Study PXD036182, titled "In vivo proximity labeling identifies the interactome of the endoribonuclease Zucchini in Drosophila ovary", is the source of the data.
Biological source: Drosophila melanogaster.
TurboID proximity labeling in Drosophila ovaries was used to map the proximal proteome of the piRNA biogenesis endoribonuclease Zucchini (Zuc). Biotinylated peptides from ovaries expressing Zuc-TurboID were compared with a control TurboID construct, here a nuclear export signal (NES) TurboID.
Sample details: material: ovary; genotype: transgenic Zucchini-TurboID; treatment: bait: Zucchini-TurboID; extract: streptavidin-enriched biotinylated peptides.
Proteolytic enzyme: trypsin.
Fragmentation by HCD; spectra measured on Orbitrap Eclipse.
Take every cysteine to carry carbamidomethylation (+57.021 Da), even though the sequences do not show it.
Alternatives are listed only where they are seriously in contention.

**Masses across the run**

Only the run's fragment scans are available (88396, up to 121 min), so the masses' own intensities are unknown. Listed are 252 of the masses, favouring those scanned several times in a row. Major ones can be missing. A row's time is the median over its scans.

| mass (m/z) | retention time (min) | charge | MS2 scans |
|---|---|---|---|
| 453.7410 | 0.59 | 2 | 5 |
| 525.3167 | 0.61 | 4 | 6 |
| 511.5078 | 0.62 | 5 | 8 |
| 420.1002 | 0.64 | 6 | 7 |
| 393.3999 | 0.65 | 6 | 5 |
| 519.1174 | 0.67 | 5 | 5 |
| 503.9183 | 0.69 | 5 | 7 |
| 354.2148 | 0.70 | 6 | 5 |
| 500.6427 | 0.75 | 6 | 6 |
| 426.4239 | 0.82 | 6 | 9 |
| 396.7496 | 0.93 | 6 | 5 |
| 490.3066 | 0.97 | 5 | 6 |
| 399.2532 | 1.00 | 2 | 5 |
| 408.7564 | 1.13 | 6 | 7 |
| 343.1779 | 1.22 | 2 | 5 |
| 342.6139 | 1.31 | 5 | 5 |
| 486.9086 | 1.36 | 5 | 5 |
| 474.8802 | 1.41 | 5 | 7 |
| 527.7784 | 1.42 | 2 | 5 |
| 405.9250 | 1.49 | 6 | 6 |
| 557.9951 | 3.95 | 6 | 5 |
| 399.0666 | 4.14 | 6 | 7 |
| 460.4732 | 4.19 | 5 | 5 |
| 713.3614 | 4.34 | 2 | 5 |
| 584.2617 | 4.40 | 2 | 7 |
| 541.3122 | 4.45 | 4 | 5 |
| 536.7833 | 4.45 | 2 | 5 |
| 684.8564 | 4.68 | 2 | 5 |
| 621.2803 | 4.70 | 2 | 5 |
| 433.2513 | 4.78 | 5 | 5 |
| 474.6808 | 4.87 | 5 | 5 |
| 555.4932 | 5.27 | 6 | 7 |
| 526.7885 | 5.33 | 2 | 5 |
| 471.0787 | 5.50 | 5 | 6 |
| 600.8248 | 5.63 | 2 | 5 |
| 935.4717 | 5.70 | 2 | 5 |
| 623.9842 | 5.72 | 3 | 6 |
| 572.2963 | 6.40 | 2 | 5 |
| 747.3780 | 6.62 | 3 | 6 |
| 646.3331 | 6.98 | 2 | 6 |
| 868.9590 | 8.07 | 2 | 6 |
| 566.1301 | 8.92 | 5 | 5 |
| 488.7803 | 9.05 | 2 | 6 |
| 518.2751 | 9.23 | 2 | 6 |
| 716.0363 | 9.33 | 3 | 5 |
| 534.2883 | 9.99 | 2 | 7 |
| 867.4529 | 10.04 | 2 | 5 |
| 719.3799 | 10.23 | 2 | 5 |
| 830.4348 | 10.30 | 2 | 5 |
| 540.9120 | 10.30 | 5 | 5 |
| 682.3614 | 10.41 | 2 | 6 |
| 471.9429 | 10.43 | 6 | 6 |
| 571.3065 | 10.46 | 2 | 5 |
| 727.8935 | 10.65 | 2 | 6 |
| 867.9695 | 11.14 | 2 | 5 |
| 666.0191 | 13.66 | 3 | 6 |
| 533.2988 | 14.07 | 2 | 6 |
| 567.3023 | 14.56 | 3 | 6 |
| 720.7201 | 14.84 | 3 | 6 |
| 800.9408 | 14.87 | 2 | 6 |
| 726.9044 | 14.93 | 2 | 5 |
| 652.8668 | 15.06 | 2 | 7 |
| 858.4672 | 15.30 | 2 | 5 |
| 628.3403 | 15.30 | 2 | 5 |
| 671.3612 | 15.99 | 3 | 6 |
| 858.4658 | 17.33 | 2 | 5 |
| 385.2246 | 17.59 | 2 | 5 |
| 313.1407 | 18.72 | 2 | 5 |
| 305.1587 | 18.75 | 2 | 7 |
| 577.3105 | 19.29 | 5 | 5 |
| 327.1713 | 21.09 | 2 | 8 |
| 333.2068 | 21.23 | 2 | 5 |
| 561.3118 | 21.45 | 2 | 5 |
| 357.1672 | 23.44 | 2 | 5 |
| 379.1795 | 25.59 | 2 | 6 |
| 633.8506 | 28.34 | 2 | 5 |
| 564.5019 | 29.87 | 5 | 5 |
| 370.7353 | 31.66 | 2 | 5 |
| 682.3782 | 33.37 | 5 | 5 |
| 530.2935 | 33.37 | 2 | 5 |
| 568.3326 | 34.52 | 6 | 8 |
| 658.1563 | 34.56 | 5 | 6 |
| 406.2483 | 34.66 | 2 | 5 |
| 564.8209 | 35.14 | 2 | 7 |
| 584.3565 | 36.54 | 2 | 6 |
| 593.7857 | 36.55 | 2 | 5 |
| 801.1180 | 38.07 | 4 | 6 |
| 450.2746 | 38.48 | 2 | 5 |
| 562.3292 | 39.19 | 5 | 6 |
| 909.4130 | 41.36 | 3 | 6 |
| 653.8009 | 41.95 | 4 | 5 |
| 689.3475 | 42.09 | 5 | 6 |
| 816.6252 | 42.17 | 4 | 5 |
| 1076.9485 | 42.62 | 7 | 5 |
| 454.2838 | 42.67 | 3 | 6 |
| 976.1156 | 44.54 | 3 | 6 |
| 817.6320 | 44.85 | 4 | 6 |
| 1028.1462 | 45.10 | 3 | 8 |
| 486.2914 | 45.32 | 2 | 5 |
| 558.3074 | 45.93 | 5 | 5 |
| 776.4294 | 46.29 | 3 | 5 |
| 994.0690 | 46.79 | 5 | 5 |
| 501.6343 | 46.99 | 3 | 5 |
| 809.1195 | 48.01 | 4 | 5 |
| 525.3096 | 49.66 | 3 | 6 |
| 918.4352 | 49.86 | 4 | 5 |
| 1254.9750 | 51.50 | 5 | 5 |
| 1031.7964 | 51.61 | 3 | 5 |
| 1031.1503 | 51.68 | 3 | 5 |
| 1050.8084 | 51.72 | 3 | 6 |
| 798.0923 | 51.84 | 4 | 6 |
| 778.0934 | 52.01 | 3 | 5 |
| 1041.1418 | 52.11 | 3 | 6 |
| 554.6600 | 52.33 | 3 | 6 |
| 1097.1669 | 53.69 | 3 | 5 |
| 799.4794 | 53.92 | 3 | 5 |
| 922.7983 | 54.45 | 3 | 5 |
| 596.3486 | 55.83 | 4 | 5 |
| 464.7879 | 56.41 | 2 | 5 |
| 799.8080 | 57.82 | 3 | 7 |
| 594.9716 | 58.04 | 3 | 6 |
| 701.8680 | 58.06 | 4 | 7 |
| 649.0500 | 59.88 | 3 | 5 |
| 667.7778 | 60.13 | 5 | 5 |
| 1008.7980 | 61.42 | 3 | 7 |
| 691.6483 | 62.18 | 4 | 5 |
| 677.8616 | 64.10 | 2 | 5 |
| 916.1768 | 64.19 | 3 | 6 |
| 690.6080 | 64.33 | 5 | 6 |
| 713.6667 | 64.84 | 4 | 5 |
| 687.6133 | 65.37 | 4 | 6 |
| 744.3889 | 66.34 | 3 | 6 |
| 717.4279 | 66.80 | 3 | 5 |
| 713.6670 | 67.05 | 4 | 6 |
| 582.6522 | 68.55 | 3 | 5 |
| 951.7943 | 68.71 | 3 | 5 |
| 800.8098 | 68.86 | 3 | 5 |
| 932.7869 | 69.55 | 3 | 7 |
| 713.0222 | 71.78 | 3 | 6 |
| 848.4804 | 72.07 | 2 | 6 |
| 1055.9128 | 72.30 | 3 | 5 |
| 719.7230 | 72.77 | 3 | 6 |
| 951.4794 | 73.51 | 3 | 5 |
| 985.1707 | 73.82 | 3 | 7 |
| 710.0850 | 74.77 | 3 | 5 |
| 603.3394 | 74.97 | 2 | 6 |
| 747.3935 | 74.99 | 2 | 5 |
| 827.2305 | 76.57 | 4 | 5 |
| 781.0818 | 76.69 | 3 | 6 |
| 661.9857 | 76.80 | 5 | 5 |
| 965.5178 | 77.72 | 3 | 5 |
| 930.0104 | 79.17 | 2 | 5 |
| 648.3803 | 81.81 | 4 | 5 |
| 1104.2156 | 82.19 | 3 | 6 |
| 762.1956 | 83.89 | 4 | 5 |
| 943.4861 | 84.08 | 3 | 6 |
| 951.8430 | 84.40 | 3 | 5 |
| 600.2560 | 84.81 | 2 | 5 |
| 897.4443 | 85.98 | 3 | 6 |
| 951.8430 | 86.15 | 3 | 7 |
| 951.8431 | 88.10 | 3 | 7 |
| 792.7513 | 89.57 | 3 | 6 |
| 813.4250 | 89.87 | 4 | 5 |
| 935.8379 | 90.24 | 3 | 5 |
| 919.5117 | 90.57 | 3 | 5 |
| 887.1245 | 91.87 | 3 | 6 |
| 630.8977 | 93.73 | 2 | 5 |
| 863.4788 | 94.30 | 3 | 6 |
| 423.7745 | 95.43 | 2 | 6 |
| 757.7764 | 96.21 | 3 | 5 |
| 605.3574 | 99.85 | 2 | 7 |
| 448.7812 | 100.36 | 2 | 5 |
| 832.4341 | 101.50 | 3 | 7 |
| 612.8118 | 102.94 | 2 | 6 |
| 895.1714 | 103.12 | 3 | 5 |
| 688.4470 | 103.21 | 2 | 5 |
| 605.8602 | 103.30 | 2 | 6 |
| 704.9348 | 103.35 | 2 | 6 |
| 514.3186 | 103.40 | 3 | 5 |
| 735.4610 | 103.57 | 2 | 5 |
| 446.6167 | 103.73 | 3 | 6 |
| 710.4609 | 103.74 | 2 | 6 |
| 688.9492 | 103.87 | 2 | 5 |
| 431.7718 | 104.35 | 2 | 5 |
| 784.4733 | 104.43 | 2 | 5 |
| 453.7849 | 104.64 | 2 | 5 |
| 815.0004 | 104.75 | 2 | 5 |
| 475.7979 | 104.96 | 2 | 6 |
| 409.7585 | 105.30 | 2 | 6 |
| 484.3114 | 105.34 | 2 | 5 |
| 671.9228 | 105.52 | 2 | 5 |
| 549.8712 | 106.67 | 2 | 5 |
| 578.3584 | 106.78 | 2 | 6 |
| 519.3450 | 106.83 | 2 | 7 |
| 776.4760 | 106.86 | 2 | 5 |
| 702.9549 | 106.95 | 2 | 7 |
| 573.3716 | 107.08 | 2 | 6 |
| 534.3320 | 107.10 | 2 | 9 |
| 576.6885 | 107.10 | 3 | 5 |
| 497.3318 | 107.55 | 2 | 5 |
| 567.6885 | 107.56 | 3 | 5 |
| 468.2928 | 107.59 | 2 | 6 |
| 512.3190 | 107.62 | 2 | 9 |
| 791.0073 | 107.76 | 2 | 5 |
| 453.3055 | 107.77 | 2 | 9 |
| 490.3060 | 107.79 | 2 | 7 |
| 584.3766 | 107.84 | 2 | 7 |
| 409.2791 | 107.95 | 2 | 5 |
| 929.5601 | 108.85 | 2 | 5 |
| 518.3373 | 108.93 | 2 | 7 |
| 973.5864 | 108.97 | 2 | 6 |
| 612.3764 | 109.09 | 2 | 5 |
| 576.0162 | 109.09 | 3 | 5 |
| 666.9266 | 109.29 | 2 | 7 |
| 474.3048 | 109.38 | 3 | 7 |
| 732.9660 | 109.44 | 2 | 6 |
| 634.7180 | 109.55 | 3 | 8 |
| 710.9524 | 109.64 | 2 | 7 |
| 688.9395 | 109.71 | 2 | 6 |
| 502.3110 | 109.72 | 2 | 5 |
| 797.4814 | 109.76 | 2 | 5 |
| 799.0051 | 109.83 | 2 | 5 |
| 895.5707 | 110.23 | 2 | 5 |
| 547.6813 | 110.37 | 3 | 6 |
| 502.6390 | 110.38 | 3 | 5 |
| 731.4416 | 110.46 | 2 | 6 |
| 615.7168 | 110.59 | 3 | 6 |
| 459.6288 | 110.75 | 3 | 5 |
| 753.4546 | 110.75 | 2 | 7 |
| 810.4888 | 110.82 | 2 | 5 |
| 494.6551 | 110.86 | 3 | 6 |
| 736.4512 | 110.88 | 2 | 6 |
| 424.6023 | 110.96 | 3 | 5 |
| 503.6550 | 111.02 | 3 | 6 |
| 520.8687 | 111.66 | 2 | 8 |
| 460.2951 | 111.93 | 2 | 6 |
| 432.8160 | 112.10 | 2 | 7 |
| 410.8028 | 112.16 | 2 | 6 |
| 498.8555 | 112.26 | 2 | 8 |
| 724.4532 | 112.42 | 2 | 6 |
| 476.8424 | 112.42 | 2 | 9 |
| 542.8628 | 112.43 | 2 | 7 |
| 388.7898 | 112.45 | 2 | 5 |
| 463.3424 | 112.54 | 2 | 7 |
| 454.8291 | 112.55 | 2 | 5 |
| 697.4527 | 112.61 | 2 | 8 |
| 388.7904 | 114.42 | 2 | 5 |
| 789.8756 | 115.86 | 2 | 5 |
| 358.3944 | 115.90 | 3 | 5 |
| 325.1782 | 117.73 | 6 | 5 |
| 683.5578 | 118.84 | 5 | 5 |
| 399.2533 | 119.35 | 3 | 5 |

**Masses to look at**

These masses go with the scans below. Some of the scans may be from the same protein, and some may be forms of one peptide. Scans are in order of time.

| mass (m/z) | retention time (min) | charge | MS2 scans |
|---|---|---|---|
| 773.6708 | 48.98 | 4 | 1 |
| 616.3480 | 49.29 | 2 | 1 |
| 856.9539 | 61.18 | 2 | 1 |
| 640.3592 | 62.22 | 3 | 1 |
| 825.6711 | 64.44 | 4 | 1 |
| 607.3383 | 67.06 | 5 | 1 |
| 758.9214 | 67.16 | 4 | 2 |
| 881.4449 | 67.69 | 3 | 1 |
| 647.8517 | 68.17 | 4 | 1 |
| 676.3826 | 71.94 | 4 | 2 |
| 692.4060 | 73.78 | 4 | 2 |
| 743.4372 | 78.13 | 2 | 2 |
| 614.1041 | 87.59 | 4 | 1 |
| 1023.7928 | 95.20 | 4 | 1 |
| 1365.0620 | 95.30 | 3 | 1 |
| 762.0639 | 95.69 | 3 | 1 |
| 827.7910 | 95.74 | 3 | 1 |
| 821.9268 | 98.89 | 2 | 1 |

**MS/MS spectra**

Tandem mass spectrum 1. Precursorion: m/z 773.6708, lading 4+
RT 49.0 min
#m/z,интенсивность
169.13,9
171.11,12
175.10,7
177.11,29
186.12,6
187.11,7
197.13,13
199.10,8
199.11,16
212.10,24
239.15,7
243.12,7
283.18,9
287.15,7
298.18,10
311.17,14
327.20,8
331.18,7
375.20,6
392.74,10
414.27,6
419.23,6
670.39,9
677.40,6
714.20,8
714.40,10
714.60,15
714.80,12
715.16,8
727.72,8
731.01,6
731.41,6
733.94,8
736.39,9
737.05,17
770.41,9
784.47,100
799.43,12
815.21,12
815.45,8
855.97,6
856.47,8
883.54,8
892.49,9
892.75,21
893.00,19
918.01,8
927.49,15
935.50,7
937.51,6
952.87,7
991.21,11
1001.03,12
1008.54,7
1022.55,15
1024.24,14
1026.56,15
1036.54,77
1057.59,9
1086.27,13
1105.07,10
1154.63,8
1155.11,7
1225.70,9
Peptide candidates:
- EAGSMVRLIVAGNSVRASAMAHVPTLQVAR, 60%
From: DNA polymerase delta subunit 2 (PolD2, Q9W088), if the peptide is right
Peak identities: internal-VPT 298.18, y7++ 392.74, y6-NH3+ 670.39, b22+++ 737.05, y7+ 784.47, b17++ 856.47, y8+ 883.54, b19++ 935.50, b20++ 1001.03, b21++ 1036.54, b22++ 1105.07

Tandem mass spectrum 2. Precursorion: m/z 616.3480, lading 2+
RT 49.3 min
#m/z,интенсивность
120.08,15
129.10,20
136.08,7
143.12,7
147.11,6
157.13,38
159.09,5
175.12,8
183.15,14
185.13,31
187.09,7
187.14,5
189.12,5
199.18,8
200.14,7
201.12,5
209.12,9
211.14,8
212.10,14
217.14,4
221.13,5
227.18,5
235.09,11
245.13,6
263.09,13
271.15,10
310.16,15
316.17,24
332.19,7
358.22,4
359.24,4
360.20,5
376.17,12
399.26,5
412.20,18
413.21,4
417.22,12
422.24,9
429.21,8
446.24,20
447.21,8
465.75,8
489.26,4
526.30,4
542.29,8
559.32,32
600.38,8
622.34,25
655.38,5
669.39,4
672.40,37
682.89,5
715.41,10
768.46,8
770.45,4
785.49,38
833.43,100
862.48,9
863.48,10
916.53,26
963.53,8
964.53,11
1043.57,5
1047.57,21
Peptide candidates:
- AIMMLIINNAK, 99%
From: Dynamin (shi, P27619)
Peak identities: y1-H2O+ 129.10, y1+ 147.11, a2+ 157.13, b2+ 185.13, y2-H2O+ 200.14, y2-NH3+ 201.12, b3+ 316.17, y3+ 332.19, internal-MLI 358.22, internal-IMM 376.17, internal-INNA 413.21, y4-NH3+ 429.21, y4+ 446.24, b4+ 447.21, internal-IMML 489.26, y5-NH3+ 542.29, y5+ 559.32, y6+ 672.40, y7+ 785.49, y8+ 916.53, y9+ 1047.57
Probable co-eluting peptide: ILKAGGEVLTFDQLALR, charge 3, m/z 615.36; its peaks: y1+ 175.12, b2+ 227.18, y3+ 359.24, y5+ 600.38, b7+ 669.39, y6+ 715.41, b8+ 768.46, y7+ 862.48, y8+ 963.53

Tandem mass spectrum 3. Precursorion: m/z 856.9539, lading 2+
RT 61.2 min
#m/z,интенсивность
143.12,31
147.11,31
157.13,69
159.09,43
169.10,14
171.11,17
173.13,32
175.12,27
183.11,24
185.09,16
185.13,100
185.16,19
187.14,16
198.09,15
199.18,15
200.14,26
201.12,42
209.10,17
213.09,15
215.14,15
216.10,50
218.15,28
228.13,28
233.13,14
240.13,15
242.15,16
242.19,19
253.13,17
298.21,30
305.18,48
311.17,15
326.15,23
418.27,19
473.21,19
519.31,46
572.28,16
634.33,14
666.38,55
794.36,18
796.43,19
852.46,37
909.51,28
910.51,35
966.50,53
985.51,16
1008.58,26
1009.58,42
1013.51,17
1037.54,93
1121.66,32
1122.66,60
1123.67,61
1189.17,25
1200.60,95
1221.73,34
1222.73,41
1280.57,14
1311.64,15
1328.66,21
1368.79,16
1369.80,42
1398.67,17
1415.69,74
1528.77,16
Peptide candidates:
- ALISQYANWFTLSAK, 99%
From: Protein bicaudal D (BicD, P16568)
Peak identities: y1+ 147.11, a2+ 157.13, imm W 159.09, b2+ 185.13, internal-TL-CO 187.14, internal-SQ-H2O 198.09, y2-H2O+ 200.14, y2-NH3+ 201.12, internal-TL 215.14, internal-SQ 216.10, y2+ 218.15, b3+ 298.21, y3+ 305.18, y4+ 418.27, y5+ 519.31, y6+ 666.38, y7+ 852.46, y8+ 966.50, y9+ 1037.54, y10+ 1200.60, y11-NH3+ 1311.64, y11+ 1328.66, y12-NH3+ 1398.67, y12+ 1415.69, y13+ 1528.77

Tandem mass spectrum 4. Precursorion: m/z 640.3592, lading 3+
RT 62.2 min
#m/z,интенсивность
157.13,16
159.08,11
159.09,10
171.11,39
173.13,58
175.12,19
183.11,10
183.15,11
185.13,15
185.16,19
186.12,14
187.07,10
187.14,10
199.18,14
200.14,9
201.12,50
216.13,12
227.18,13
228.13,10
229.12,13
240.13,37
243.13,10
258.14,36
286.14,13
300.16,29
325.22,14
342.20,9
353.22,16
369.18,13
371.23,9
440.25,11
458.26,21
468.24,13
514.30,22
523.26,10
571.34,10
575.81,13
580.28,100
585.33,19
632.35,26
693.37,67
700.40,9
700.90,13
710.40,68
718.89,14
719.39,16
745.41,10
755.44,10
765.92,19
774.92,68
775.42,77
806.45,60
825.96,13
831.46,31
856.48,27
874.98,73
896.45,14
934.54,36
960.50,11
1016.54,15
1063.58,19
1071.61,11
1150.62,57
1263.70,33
Peptide candidates:
- GLSLEGVLSEKLIGFNSR, 99%
From: Apolipophorins (apolpp, Q9V496)
Peak identities: internal-EG-CO 159.08, b2+ 171.11, internal-LS-CO 173.13, y1+ 175.12, internal-LS-H2O 183.11, internal-EG 187.07, internal-LI-CO 199.18, internal-LS 201.12, internal-LI 227.18, b3-H2O+ 240.13, internal-LE 243.13, b3+ 258.14, internal-EGV 286.14, internal-LEG 300.16, b4-H2O+ 353.22, b4+ 371.23, internal-LSEK 458.26, y4+ 523.26, y10++ 575.81, y5+ 580.28, y11++ 632.35, y6+ 693.37, y13++ 710.40, y14-H2O++ 765.92, y14++ 774.92, y14++ 13C 775.42, y7+ 806.45, y15++ 831.46, b9+ 856.48, y16++ 874.98, y8+ 934.54, y9+ 1063.58, y10+ 1150.62, y11+ 1263.70

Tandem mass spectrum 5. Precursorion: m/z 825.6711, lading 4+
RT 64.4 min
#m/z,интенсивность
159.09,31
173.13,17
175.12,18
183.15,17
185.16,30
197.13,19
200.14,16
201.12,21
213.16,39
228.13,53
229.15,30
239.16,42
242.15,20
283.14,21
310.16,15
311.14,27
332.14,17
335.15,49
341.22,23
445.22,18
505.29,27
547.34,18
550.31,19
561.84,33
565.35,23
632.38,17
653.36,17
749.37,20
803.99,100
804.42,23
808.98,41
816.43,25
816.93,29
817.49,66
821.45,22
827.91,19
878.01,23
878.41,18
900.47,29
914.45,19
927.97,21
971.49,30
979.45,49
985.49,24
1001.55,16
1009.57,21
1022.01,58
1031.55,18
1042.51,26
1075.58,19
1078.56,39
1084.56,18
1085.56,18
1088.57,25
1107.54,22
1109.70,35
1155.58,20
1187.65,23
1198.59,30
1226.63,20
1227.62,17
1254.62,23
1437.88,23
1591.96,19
Peptide candidates:
- ASDQKKMLNQITSSLADTLFKTEIVSDCR, 90%
From: Apolipophorins (apolpp, Q9V496)
Peak identities: y1+ 175.12, y2+ 335.15, y6+ 749.37, y14++ 827.91, y7+ 878.41, y16++ 927.97, y17++ 971.49, y8+ 979.45, y18++ 1022.01, b28+++ 1042.51, y19++ 1078.56, y9+ 1107.54, y10+ 1254.62

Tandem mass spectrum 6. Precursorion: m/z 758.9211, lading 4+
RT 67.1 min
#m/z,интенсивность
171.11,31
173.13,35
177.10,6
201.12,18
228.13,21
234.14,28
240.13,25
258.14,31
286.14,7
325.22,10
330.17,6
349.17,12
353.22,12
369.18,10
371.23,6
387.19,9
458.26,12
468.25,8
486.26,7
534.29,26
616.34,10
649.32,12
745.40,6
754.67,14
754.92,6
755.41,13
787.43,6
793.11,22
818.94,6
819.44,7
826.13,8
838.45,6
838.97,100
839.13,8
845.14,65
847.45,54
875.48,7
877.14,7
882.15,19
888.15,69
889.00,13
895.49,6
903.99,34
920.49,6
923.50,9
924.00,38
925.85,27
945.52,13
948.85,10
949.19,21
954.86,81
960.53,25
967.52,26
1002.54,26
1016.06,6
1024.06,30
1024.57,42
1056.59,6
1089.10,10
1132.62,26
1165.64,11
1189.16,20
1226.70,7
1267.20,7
Compared with scan 4, the neutral mass is about 1113.60 Da heavier. Recurring here: scan 4's b2+, b3+ and b4+. Shifted by that mass, divided by the ion's charge: that scan's y11++ to 1189.16 (y22++ here), y13++ to 1267.20 (y24++ here).
Peptide candidates:
- GLSLEGVLSEKLIGFNSRLVATVDGKDSK, 99%
From: Apolipophorins (apolpp, Q9V496)
Peak identities: b2+ 171.11, internal-LS-CO 173.13, internal-LS 201.12, y2+ 234.14, b3-H2O+ 240.13, b3+ 258.14, internal-EGV 286.14, internal-SLE 330.17, y3+ 349.17, b4-H2O+ 353.22, b4+ 371.23, internal-SLEG 387.19, internal-LSEK 458.26, y5+ 534.29, y6+ 649.32, y14++ 745.40, parent-NH3++++ 754.67, parent-NH3++++ 13C 754.92, y21+++ 755.41, y22+++ 793.11, y15++ 818.94, y15++ 13C 819.44, y23+++ 826.13, y24+++ 845.14, y16++ 847.45, y25+++ 888.15, y17++ 903.99, y26+++ 925.85, y27+++ 954.86, y18++ 960.53, y19-NH3++ 1016.06, y20++ 1089.10, y11+ 1132.62, y22++ 1189.16, b12+ 1226.70, y24++ 1267.20

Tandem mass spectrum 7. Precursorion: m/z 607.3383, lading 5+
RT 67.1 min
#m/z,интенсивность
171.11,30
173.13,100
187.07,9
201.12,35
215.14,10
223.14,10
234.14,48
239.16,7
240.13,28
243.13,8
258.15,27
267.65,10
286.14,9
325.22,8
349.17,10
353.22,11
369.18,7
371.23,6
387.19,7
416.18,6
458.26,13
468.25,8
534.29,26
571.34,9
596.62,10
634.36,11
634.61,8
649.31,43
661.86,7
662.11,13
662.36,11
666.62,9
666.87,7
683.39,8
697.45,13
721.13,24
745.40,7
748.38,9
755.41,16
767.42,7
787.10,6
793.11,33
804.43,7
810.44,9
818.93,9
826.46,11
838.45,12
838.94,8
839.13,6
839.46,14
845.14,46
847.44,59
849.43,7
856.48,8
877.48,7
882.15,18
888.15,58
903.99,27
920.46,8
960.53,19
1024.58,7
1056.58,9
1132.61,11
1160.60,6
Same neutral mass as scan 6, in a different charge state and at about the same time. Recurring here: scan 6's y15++, y16++, y17++, y18++, y21+++, y22+++, y24+++ and y25+++.
Peptide candidates:
- GLSLEGVLSEKLIGFNSRLVATVDGKDSK, 99%
From: Apolipophorins (apolpp, Q9V496)
Peak identities: b2+ 171.11, internal-LS-CO 173.13, internal-EG 187.07, internal-LS 201.12, internal-LE-CO 215.14, y2+ 234.14, b3-H2O+ 240.13, internal-LE 243.13, b3+ 258.15, y5++ 267.65, internal-EGV 286.14, y3+ 349.17, b4-H2O+ 353.22, b4+ 371.23, internal-SLEG 387.19, internal-DGKD 416.18, internal-LSEK 458.26, y5+ 534.29, b18+++ 634.36, y6+ 649.31, y19+++ 683.39, y14++ 745.40, y7+ 748.38, y21+++ 755.41, y22+++ 793.11, y15++ 818.93, y16-NH3++ 838.94, y24+++ 845.14, y16++ 847.44, y8+ 849.43, b9+ 856.48, y25+++ 888.15, y17++ 903.99, y9+ 920.46, y18++ 960.53, y19++ 1024.58, y11+ 1132.61

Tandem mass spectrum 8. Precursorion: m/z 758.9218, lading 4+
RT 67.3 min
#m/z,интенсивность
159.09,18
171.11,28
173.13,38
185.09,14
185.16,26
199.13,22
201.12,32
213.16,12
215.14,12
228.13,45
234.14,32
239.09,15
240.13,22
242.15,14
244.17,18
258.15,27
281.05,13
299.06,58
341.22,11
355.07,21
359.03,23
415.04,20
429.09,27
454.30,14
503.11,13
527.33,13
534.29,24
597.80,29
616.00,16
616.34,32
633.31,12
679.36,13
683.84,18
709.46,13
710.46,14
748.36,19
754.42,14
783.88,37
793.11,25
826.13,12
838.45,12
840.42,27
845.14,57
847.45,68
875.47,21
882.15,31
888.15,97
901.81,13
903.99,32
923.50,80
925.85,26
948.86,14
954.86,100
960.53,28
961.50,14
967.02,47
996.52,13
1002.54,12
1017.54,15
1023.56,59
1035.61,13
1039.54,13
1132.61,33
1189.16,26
The same precursor as scan 6 and at about the same time. Recurring here: scan 6's y18++, y22++, y22+++, y23+++, y24+++, y25+++, y26+++ and y27+++.
Peptide candidates:
- GLSLEGVLSEKLIGFNSRLVATVDGKDSK, 90%
From: Apolipophorins (apolpp, Q9V496)
Peak identities: b2+ 171.11, y2+ 234.14, b3-H2O+ 240.13, b3+ 258.15, y5+ 534.29, parent-H2O++++ 754.42, y22+++ 793.11, y23+++ 826.13, y24+++ 845.14, y16++ 847.45, y25+++ 888.15, y17++ 903.99, y26+++ 925.85, y27+++ 954.86, y18++ 960.53, y11+ 1132.61, y22++ 1189.16

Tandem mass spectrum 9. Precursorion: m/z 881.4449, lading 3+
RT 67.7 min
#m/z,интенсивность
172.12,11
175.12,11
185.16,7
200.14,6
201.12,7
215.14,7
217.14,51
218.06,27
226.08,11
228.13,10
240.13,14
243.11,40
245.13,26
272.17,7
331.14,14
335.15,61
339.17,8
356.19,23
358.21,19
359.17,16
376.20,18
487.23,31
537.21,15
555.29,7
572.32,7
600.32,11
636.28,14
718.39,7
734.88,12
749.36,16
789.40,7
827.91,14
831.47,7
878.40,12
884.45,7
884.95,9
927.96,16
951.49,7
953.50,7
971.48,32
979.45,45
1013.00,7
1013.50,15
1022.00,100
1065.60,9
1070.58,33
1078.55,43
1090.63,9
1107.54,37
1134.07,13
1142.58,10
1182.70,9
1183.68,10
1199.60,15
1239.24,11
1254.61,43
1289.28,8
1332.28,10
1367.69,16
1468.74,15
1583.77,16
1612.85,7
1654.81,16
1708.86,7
Against scan 5, this peptide measures about 657.34 Da lighter. The peaks in common include that scan's y8+, y9+, y10+, y14++, y16++, y17++, y18++ and y19++.
Peptide candidates:
- MLNQITSSLADTLFKTEIVSDCR, 99%
From: Apolipophorins (apolpp, Q9V496)
Peak identities: y1+ 175.12, internal-LN-CO 200.14, internal-SL 201.12, internal-IT 215.14, a2+ 217.14, internal-LN 228.13, internal-NQ 243.11, b2+ 245.13, y2+ 335.15, internal-LNQ 356.19, b3+ 359.17, b4+ 487.23, y4+ 537.21, a5+ 572.32, b5+ 600.32, y5+ 636.28, y12++ 734.88, y6+ 749.36, y14++ 827.91, y7+ 878.40, y15++ 884.45, y15++ 13C 884.95, y16++ 927.96, y17++ 971.48, y8+ 979.45, y18-H2O++ 1013.00, y18-NH3++ 1013.50, y18++ 1022.00, y19++ 1078.55, y9+ 1107.54, y20-NH3++ 1134.07, y20++ 1142.58, y21++ 1199.60, y10+ 1254.61, y11+ 1367.69, y12+ 1468.74, y13+ 1583.77, y14+ 1654.81

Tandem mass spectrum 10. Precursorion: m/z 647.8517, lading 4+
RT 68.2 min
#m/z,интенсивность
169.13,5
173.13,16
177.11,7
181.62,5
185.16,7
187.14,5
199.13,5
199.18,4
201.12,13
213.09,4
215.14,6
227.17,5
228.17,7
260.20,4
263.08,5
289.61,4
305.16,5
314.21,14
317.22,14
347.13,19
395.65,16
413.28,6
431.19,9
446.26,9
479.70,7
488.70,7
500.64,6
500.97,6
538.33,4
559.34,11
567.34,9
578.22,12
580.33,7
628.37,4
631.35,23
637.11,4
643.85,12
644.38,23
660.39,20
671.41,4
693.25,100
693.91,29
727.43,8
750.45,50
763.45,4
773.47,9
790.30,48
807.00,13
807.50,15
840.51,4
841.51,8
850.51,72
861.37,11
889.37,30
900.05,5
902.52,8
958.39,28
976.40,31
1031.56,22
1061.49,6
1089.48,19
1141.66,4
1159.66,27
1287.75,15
Peptide candidates:
- IPYIAIIDGITMGGGVGLSVHGKYR picked at isotope +1, 45%
From: 3-hydroxyisobutyryl-CoA hydrolase, mitochondrial (Hibch, Q86BP1), if the peptide is right
Peak identities: y13++ 643.85, b6+ 671.41

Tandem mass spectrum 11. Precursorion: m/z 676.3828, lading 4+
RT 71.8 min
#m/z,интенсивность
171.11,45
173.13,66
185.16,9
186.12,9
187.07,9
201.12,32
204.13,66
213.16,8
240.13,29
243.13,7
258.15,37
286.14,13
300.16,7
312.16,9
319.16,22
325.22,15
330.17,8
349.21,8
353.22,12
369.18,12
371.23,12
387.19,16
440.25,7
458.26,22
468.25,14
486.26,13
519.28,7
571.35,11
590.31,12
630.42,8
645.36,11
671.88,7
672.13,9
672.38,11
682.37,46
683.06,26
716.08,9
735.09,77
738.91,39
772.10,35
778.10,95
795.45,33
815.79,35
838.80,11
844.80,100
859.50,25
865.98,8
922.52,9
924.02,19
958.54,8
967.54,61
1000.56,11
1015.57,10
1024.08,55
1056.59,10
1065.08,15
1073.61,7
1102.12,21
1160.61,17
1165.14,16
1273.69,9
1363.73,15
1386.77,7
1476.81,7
Relative to scan 7, the neutral mass is about 330.15 Da lighter. The peaks in common include that scan's b2+, b3+ and b4+. Shifted by that mass, divided by the ion's charge: that scan's y5+ to 204.13 (y2+ here), y6+ to 319.16 (y3+ here), y8+ to 519.28 (y5+ here), y9+ to 590.31 (y6+ here), y16++ to 682.37 (y13++ here).
Peptide candidates:
- GLSLEGVLSEKLIGFNSRLVATVDGK, 99%
From: Apolipophorins (apolpp, Q9V496)
Peak identities: b2+ 171.11, internal-LS-CO 173.13, internal-VL-CO 185.16, y2-H2O+ 186.12, internal-EG 187.07, internal-LS 201.12, y2+ 204.13, internal-VL 213.16, b3-H2O+ 240.13, internal-LE 243.13, b3+ 258.15, internal-EGV 286.14, internal-LEG 300.16, internal-SLE-H2O 312.16, y3+ 319.16, internal-SLE 330.17, b4-H2O+ 353.22, b4+ 371.23, internal-SLEG 387.19, internal-LSEK 458.26, y5+ 519.28, y6+ 590.31, y18+++ 645.36, parent-H2O++++ 671.88, parent-NH3++++ 672.13, parent-NH3++++ 13C 672.38, y13++ 682.37, y19+++ 683.06, y20+++ 716.08, y21+++ 735.09, y14++ 738.91, y22+++ 778.10, y15++ 795.45, y23+++ 815.79, y24+++ 844.80, y16++ 859.50, y17++ 924.02, y18-H2O++ 958.54, y18++ 967.54, y19-NH3++ 1015.57, y19++ 1024.08, y20++ 1073.61, y21++ 1102.12, y13+ 1363.73, y14+ 1476.81

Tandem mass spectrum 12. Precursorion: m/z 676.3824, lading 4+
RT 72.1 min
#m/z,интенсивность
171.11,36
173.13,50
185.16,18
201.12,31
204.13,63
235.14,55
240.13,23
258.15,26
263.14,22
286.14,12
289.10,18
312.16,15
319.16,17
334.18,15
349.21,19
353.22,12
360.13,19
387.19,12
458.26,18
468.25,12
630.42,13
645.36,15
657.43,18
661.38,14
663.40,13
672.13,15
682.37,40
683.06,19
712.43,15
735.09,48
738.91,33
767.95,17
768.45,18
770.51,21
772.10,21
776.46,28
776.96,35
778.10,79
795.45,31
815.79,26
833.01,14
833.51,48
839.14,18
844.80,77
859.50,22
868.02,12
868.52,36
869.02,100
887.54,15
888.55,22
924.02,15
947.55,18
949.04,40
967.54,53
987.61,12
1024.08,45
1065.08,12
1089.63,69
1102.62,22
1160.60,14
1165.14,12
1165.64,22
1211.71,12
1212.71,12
The same precursor as scan 11 and at about the same time. The peaks in common include scan 11's y18++, y18+++, y19++, y19+++, y21+++, y22+++, y23+++ and y24+++.
Peptide candidates:
- GLSLEGVLSEKLIGFNSRLVATVDGK, 99%
From: Apolipophorins (apolpp, Q9V496)
Peak identities: b2+ 171.11, internal-LS-CO 173.13, internal-LS 201.12, y2+ 204.13, b3-H2O+ 240.13, b3+ 258.15, internal-EGV 286.14, y3+ 319.16, b4-H2O+ 353.22, internal-SLEG 387.19, internal-LSEK 458.26, y18+++ 645.36, parent-NH3++++ 672.13, y13++ 682.37, y19+++ 683.06, y21+++ 735.09, y14++ 738.91, y22+++ 778.10, y15++ 795.45, y23+++ 815.79, y24+++ 844.80, y16++ 859.50, y17++ 924.02, y18++ 967.54, y19++ 1024.08

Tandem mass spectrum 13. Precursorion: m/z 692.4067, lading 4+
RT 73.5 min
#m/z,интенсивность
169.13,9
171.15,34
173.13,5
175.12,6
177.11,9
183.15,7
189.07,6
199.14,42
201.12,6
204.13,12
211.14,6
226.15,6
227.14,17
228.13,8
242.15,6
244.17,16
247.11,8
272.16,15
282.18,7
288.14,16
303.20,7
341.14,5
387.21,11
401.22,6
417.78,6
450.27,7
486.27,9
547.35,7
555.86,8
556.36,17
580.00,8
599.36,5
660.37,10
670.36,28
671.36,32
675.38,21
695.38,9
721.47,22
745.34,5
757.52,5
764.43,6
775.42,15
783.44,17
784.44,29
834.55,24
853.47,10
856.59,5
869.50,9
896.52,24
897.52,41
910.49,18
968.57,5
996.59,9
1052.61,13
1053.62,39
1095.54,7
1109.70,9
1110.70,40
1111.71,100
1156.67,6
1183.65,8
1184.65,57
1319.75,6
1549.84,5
Peptide candidates:
- RPLILQLINGVTEYGEFLHIKGKK, 90%
From: Dynamin (shi, P27619)
Peak identities: b3-H2O++ 175.12, b7++ 417.78, y11++ 660.37, b6+ 721.47, y13++ 775.42, b7+ 834.55, y15++ 853.47, y16++ 910.49, y10+ 1156.67, y11+ 1319.75, y13+ 1549.84
Probable co-eluting peptide: VVMGVILGYFVGK, charge 2, m/z 691.40; its peaks: b2+ 199.14, y2+ 204.13, y3+ 303.20, b4+ 387.21, y4+ 450.27, b5+ 486.27, b6+ 599.36, y6+ 670.36, y7+ 783.44, y8+ 896.52, y10+ 1052.61, y11+ 1183.65

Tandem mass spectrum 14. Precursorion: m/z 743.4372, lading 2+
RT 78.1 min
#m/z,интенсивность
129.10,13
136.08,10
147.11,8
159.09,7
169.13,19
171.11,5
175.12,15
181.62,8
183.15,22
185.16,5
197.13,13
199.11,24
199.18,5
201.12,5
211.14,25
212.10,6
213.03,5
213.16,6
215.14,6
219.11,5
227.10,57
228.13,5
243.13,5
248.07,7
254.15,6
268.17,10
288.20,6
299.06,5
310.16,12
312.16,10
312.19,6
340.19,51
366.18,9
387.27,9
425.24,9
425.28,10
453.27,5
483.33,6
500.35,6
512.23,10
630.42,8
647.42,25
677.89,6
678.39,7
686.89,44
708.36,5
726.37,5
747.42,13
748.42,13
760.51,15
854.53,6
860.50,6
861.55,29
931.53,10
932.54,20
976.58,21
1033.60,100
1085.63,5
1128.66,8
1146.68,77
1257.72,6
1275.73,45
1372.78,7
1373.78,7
Peptide candidates:
- LPELGDTIFIVLR, 99%
From: Very long chain fatty acid elongase 6 (Baldspot, Q9VV87)
Peak identities: internal-LG 171.11, y1+ 175.12, a2+ 183.15, internal-IV-CO 185.16, internal-TI-H2O 197.13, internal-PE-CO 199.11, b2+ 211.14, internal-IV 213.16, internal-TI 215.14, internal-PE 227.10, internal-EL 243.13, y2+ 288.20, a3+ 312.19, b3+ 340.19, y3+ 387.27, a4+ 425.28, b4+ 453.27, y4-NH3+ 483.33, y4+ 500.35, internal-PELGD 512.23, y5+ 647.42, y12-H2O++ 677.89, y12-H2O++ 13C 678.39, y12++ 686.89, b7-H2O+ 708.36, b7+ 726.37, y6+ 760.51, y7+ 861.55, y8+ 976.58, y9+ 1033.60, y10+ 1146.68, y11-H2O+ 1257.72, y11+ 1275.73, y12+ 1372.78, y12+ 13C 1373.78

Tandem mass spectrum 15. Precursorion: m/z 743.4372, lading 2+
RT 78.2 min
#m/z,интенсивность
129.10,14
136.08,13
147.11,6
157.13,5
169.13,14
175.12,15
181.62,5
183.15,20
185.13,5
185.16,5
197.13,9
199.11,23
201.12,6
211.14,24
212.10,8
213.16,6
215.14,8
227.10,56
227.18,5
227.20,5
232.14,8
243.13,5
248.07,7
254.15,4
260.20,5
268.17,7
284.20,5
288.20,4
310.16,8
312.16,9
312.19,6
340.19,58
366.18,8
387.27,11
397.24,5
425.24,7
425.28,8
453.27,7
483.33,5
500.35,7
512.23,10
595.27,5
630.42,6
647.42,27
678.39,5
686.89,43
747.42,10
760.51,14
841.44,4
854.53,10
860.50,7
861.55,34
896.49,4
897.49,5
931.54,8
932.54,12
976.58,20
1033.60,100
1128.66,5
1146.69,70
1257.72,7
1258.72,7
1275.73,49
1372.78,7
Same precursor as scan 14 and at about the same time. Shared peaks include scan 14's y6+, y7+, y8+, y9+, y10+, y11+, y12+ and y12++.
Peptide candidates:
- LPELGDTIFIVLR, 99%
From: Very long chain fatty acid elongase 6 (Baldspot, Q9VV87)
Peak identities: y1+ 175.12, a2+ 183.15, internal-IV-CO 185.16, internal-TI-H2O 197.13, internal-PE-CO 199.11, b2+ 211.14, internal-IV 213.16, internal-TI 215.14, internal-PE 227.10, internal-EL 243.13, y2+ 288.20, a3+ 312.19, b3+ 340.19, y3+ 387.27, a4+ 425.28, b4+ 453.27, y4-NH3+ 483.33, y4+ 500.35, internal-PELGD 512.23, y5+ 647.42, y12++ 686.89, y6+ 760.51, y7+ 861.55, y8+ 976.58, y9+ 1033.60, y10+ 1146.69, y11-H2O+ 1257.72, y11-H2O+ 13C 1258.72, y11+ 1275.73, y12+ 1372.78

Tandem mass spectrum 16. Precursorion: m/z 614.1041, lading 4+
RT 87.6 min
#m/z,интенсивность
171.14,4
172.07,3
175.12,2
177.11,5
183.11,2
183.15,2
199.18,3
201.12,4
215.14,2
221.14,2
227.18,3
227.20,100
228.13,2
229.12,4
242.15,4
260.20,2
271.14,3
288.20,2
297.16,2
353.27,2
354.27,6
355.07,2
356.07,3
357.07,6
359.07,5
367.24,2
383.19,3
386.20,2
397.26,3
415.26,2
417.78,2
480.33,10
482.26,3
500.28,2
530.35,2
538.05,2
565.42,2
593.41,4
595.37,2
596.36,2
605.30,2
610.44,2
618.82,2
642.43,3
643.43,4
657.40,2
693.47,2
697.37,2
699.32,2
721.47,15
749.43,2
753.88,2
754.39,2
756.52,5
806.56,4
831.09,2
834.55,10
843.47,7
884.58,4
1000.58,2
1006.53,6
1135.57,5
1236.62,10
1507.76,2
Compared with scan 13, this peptide measures about 313.21 Da lighter. Recurring here: that scan's b6+, b7+ and b7++. Shifted by that mass, divided by the ion's charge: that scan's y10+ to 843.47 (y7+ here), y11+ to 1006.53 (y8+ here), y13+ to 1236.62 (y10+ here), y13++ to 618.82 (y10++ here), y16++ to 753.88 (y13++ here).
Peptide candidates:
- RPLILQLINGVTEYGEFLHIK, 99%
From: Dynamin (shi, P27619)
Peak identities: b3-H2O++ 175.12, y2+ 260.20, internal-NGV 271.14, b5-H2O++ 288.20, b3+ 367.24, y3+ 397.26, b7++ 417.78, b4+ 480.33, a5+ 565.42, b5+ 593.41, y10++ 618.82, y5+ 657.40, a6+ 693.47, b6+ 721.47, y13++ 753.88, y13++ 13C 754.39, a7+ 806.56, b7+ 834.55, y7+ 843.47, y8+ 1006.53, y9+ 1135.57, y10+ 1236.62

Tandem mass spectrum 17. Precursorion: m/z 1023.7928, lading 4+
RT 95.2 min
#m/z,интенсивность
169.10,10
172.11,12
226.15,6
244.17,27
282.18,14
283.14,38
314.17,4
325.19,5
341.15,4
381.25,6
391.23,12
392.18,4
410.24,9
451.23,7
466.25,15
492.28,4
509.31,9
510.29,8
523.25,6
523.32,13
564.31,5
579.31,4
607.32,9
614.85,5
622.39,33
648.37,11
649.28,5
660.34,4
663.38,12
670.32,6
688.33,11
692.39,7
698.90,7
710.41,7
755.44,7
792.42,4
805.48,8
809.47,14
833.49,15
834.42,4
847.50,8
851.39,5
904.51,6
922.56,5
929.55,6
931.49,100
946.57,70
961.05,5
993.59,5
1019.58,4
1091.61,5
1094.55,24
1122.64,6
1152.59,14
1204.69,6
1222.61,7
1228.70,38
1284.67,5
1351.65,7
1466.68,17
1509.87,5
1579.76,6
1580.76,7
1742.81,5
Peptide candidates:
- VPAIQLPNLPGQPALVESLVIAEYLDEQYPGEGSLFPK, 90%
From: LD27185p (GstO2, Q7K206)
Peak identities: internal-PA 169.10, y2-H2O+ 226.15, y2+ 244.17, internal-PAI 282.18, internal-PGQ 283.14, internal-IAE 314.17, internal-LPN 325.19, internal-PGEG 341.15, b4+ 381.25, y3+ 391.23, internal-YLD 392.18, internal-PAIQ 410.24, internal-PGQPA 451.23, y9++ 466.25, b5-NH3+ 492.28, b5+ 509.31, internal-PALVE 510.29, internal-PAIQL 523.32, internal-PGQPAL 564.31, internal-PNLPGQ 607.32, b6+ 622.39, y6+ 648.37, b8+ 833.49, b9-NH3+ 929.55, y9+ 931.49, b9+ 946.57, y10+ 1094.55, y11+ 1222.61, b12+ 1228.70, y12+ 1351.65, y13+ 1466.68, b15+ 1509.87, y14+ 1579.76, y14+ 13C 1580.76, y15+ 1742.81

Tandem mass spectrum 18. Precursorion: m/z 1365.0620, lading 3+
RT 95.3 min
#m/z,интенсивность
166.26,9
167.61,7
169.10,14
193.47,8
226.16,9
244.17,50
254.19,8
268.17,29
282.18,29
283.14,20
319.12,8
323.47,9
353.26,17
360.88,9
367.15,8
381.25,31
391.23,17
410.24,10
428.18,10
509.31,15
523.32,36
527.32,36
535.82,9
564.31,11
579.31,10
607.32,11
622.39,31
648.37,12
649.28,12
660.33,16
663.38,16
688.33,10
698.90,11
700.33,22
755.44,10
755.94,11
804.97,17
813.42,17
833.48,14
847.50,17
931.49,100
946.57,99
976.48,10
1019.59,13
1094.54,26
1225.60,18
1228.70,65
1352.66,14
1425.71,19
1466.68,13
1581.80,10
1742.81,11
Peptide candidates:
- VPAIQLPNLPGQPALVESLVIAEYLDEQYPGEGSLFPK picked at isotope +1, 90%
From: LD27185p (GstO2, Q7K206)
Peak identities: internal-PA 169.10, y2-H2O+ 226.16, y2+ 244.17, b3+ 268.17, internal-PAI 282.18, internal-PGQ 283.14, a4+ 353.26, b4+ 381.25, y3+ 391.23, internal-PAIQ 410.24, internal-PGEGS 428.18, b5+ 509.31, internal-PAIQL 523.32, internal-PGQPAL 564.31, internal-PNLPGQ 607.32, b6+ 622.39, y6+ 648.37, b8+ 833.48, y9+ 931.49, b9+ 946.57, y10+ 1094.54, b12+ 1228.70, y13+ 1466.68, y15+ 1742.81

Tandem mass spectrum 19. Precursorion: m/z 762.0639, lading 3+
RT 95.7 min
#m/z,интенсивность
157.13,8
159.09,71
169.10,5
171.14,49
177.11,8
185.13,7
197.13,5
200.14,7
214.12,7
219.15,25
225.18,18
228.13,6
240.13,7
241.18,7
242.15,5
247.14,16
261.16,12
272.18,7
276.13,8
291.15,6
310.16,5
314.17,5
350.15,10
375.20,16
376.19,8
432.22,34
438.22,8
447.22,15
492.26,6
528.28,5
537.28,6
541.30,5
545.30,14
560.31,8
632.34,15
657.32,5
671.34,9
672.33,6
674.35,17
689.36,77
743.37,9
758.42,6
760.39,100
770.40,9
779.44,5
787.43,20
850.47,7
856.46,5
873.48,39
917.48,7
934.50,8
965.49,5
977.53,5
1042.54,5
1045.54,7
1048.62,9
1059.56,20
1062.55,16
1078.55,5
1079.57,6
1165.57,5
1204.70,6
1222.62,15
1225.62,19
Peptide candidates:
- FVEALNLFQYWLAGSLGNNK, 99%
From: DNA polymerase delta subunit 2 (PolD2, Q9W088)
Peak identities: internal-AL-CO 157.13, imm W 159.09, internal-AL 185.13, internal-LN-CO 200.14, a2+ 219.15, internal-LN 228.13, internal-LAG 242.15, b2+ 247.14, y2+ 261.16, internal-FQ 276.13, internal-EAL 314.17, internal-YW 350.15, y3+ 375.20, b3+ 376.19, y4+ 432.22, b4+ 447.22, y5-NH3+ 528.28, y5+ 545.30, b5+ 560.31, y6+ 632.34, b6-NH3+ 657.32, y7-H2O+ 671.34, y7-NH3+ 672.33, b6+ 674.35, y7+ 689.36, y8-NH3+ 743.37, y8+ 760.39, b7-NH3+ 770.40, b7+ 787.43, y9+ 873.48, b8-NH3+ 917.48, b8+ 934.50, y10-NH3+ 1042.54, b9-NH3+ 1045.54, y10+ 1059.56, b9+ 1062.55, y11+ 1222.62, b10+ 1225.62

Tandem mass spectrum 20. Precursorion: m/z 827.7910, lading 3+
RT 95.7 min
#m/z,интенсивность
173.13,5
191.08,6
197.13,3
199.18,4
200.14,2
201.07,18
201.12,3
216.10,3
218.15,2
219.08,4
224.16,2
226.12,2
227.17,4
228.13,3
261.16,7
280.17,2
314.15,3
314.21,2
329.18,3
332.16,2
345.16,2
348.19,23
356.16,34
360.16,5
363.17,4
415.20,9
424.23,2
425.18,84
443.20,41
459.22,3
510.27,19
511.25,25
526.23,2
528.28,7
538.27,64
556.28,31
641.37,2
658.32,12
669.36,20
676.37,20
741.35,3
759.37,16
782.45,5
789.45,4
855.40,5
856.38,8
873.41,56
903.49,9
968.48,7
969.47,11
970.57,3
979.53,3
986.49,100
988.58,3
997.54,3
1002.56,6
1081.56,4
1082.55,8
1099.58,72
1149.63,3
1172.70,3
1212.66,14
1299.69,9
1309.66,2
Peptide candidates:
- KVTIGFLAGTLACFVNIPFDVAK, 90%
From: Mitochondrial 2-oxodicarboxylate carrier (Dmel\CG5254, Q9V3T2)
Peak identities: y2-H2O+ 200.14, y2-NH3+ 201.12, y2+ 218.15, y6+ 676.37, y7+ 789.45, y8+ 903.49, b10-H2O+ 970.57, b10+ 988.58, y9+ 1002.56, y10+ 1149.63, b12+ 1172.70, y11+ 1309.66

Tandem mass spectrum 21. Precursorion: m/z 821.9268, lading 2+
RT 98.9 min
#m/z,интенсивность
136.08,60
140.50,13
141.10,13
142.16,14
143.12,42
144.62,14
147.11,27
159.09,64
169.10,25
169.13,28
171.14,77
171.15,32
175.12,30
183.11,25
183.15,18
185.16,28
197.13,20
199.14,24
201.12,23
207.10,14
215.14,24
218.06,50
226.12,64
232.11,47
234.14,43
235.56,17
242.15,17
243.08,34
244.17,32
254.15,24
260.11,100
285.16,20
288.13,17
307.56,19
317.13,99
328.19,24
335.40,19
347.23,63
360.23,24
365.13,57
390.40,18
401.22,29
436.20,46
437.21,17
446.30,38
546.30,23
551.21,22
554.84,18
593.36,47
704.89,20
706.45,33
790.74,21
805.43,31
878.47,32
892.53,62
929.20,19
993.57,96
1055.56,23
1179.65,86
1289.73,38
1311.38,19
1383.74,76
Peptide candidates:
- VCGFWTWLFVLSK, 99%
From: Very long chain fatty acid elongase 6 (Baldspot, Q9VV87)
Peak identities: y1+ 147.11, imm W 159.09, internal-LS-H2O 183.11, internal-LS 201.12, internal-CG 218.06, a2+ 232.11, y2+ 234.14, b2+ 260.11, internal-WT 288.13, b3+ 317.13, y3+ 347.23, internal-LFV 360.23, internal-CGF 365.13, internal-TWL 401.22, y4+ 446.30, internal-WLFV 546.30, internal-CGFW 551.21, y5+ 593.36, y6+ 706.45, y7+ 892.53, y8+ 993.57, y9+ 1179.65, y11+ 1383.74

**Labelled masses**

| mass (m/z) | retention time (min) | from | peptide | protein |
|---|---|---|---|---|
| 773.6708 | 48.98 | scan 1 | EAGSMVRLIVAGNSVRASAMAHVPTLQVAR (uncertain) | PolD2, if the peptide is right |
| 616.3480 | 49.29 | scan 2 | AIMMLIINNAK | shi |
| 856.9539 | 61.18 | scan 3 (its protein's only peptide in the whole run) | ALISQYANWFTLSAK | BicD (rests on one peptide) |
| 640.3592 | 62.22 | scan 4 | GLSLEGVLSEKLIGFNSR | apolpp |
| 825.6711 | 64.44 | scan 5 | ASDQKKMLNQITSSLADTLFKTEIVSDCR | apolpp |
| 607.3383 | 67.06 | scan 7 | GLSLEGVLSEKLIGFNSRLVATVDGKDSK | apolpp |
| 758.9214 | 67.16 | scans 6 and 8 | GLSLEGVLSEKLIGFNSRLVATVDGKDSK | apolpp |
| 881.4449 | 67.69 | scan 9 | MLNQITSSLADTLFKTEIVSDCR | apolpp |
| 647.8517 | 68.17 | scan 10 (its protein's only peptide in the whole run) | IPYIAIIDGITMGGGVGLSVHGKYR picked at isotope +1 (only a guess) | Hibch, if the peptide is right (rests on one peptide) |
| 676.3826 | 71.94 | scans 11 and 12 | GLSLEGVLSEKLIGFNSRLVATVDGK | apolpp |
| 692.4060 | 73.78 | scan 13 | RPLILQLINGVTEYGEFLHIKGKK | shi |
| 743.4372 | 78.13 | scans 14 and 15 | LPELGDTIFIVLR | Baldspot |
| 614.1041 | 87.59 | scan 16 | RPLILQLINGVTEYGEFLHIK | shi |
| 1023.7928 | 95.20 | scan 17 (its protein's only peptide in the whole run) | VPAIQLPNLPGQPALVESLVIAEYLDEQYPGEGSLFPK | GstO2 (rests on one peptide) |
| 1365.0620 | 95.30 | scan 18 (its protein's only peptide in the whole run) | VPAIQLPNLPGQPALVESLVIAEYLDEQYPGEGSLFPK picked at isotope +1 | GstO2 (rests on one peptide) |
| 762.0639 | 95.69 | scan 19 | FVEALNLFQYWLAGSLGNNK | PolD2 |
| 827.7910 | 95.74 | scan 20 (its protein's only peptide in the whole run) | KVTIGFLAGTLACFVNIPFDVAK | Mitochondrial 2-oxodicarboxylate carrier (Q9V3T2) (rests on one peptide) |
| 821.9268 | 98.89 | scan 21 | VCGFWTWLFVLSK | Baldspot |

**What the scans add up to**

- Scans 2, 13 and 16: 3 peptides of Dynamin (shi, P27619). These scans cover residues 62-85 and 675-685 of its 877 residues.
- Scans 4, 5, 6, 7, 8, 9, 11 and 12: 5 peptides of Apolipophorins (apolpp, Q9V496). These scans cover residues 3232-3260 and 3294-3322 of its 3351 residues.
- Scans 14, 15 and 21: 2 peptides of Very long chain fatty acid elongase 6 (Baldspot, Q9VV87). These scans cover residues 114-139 of its 316 residues.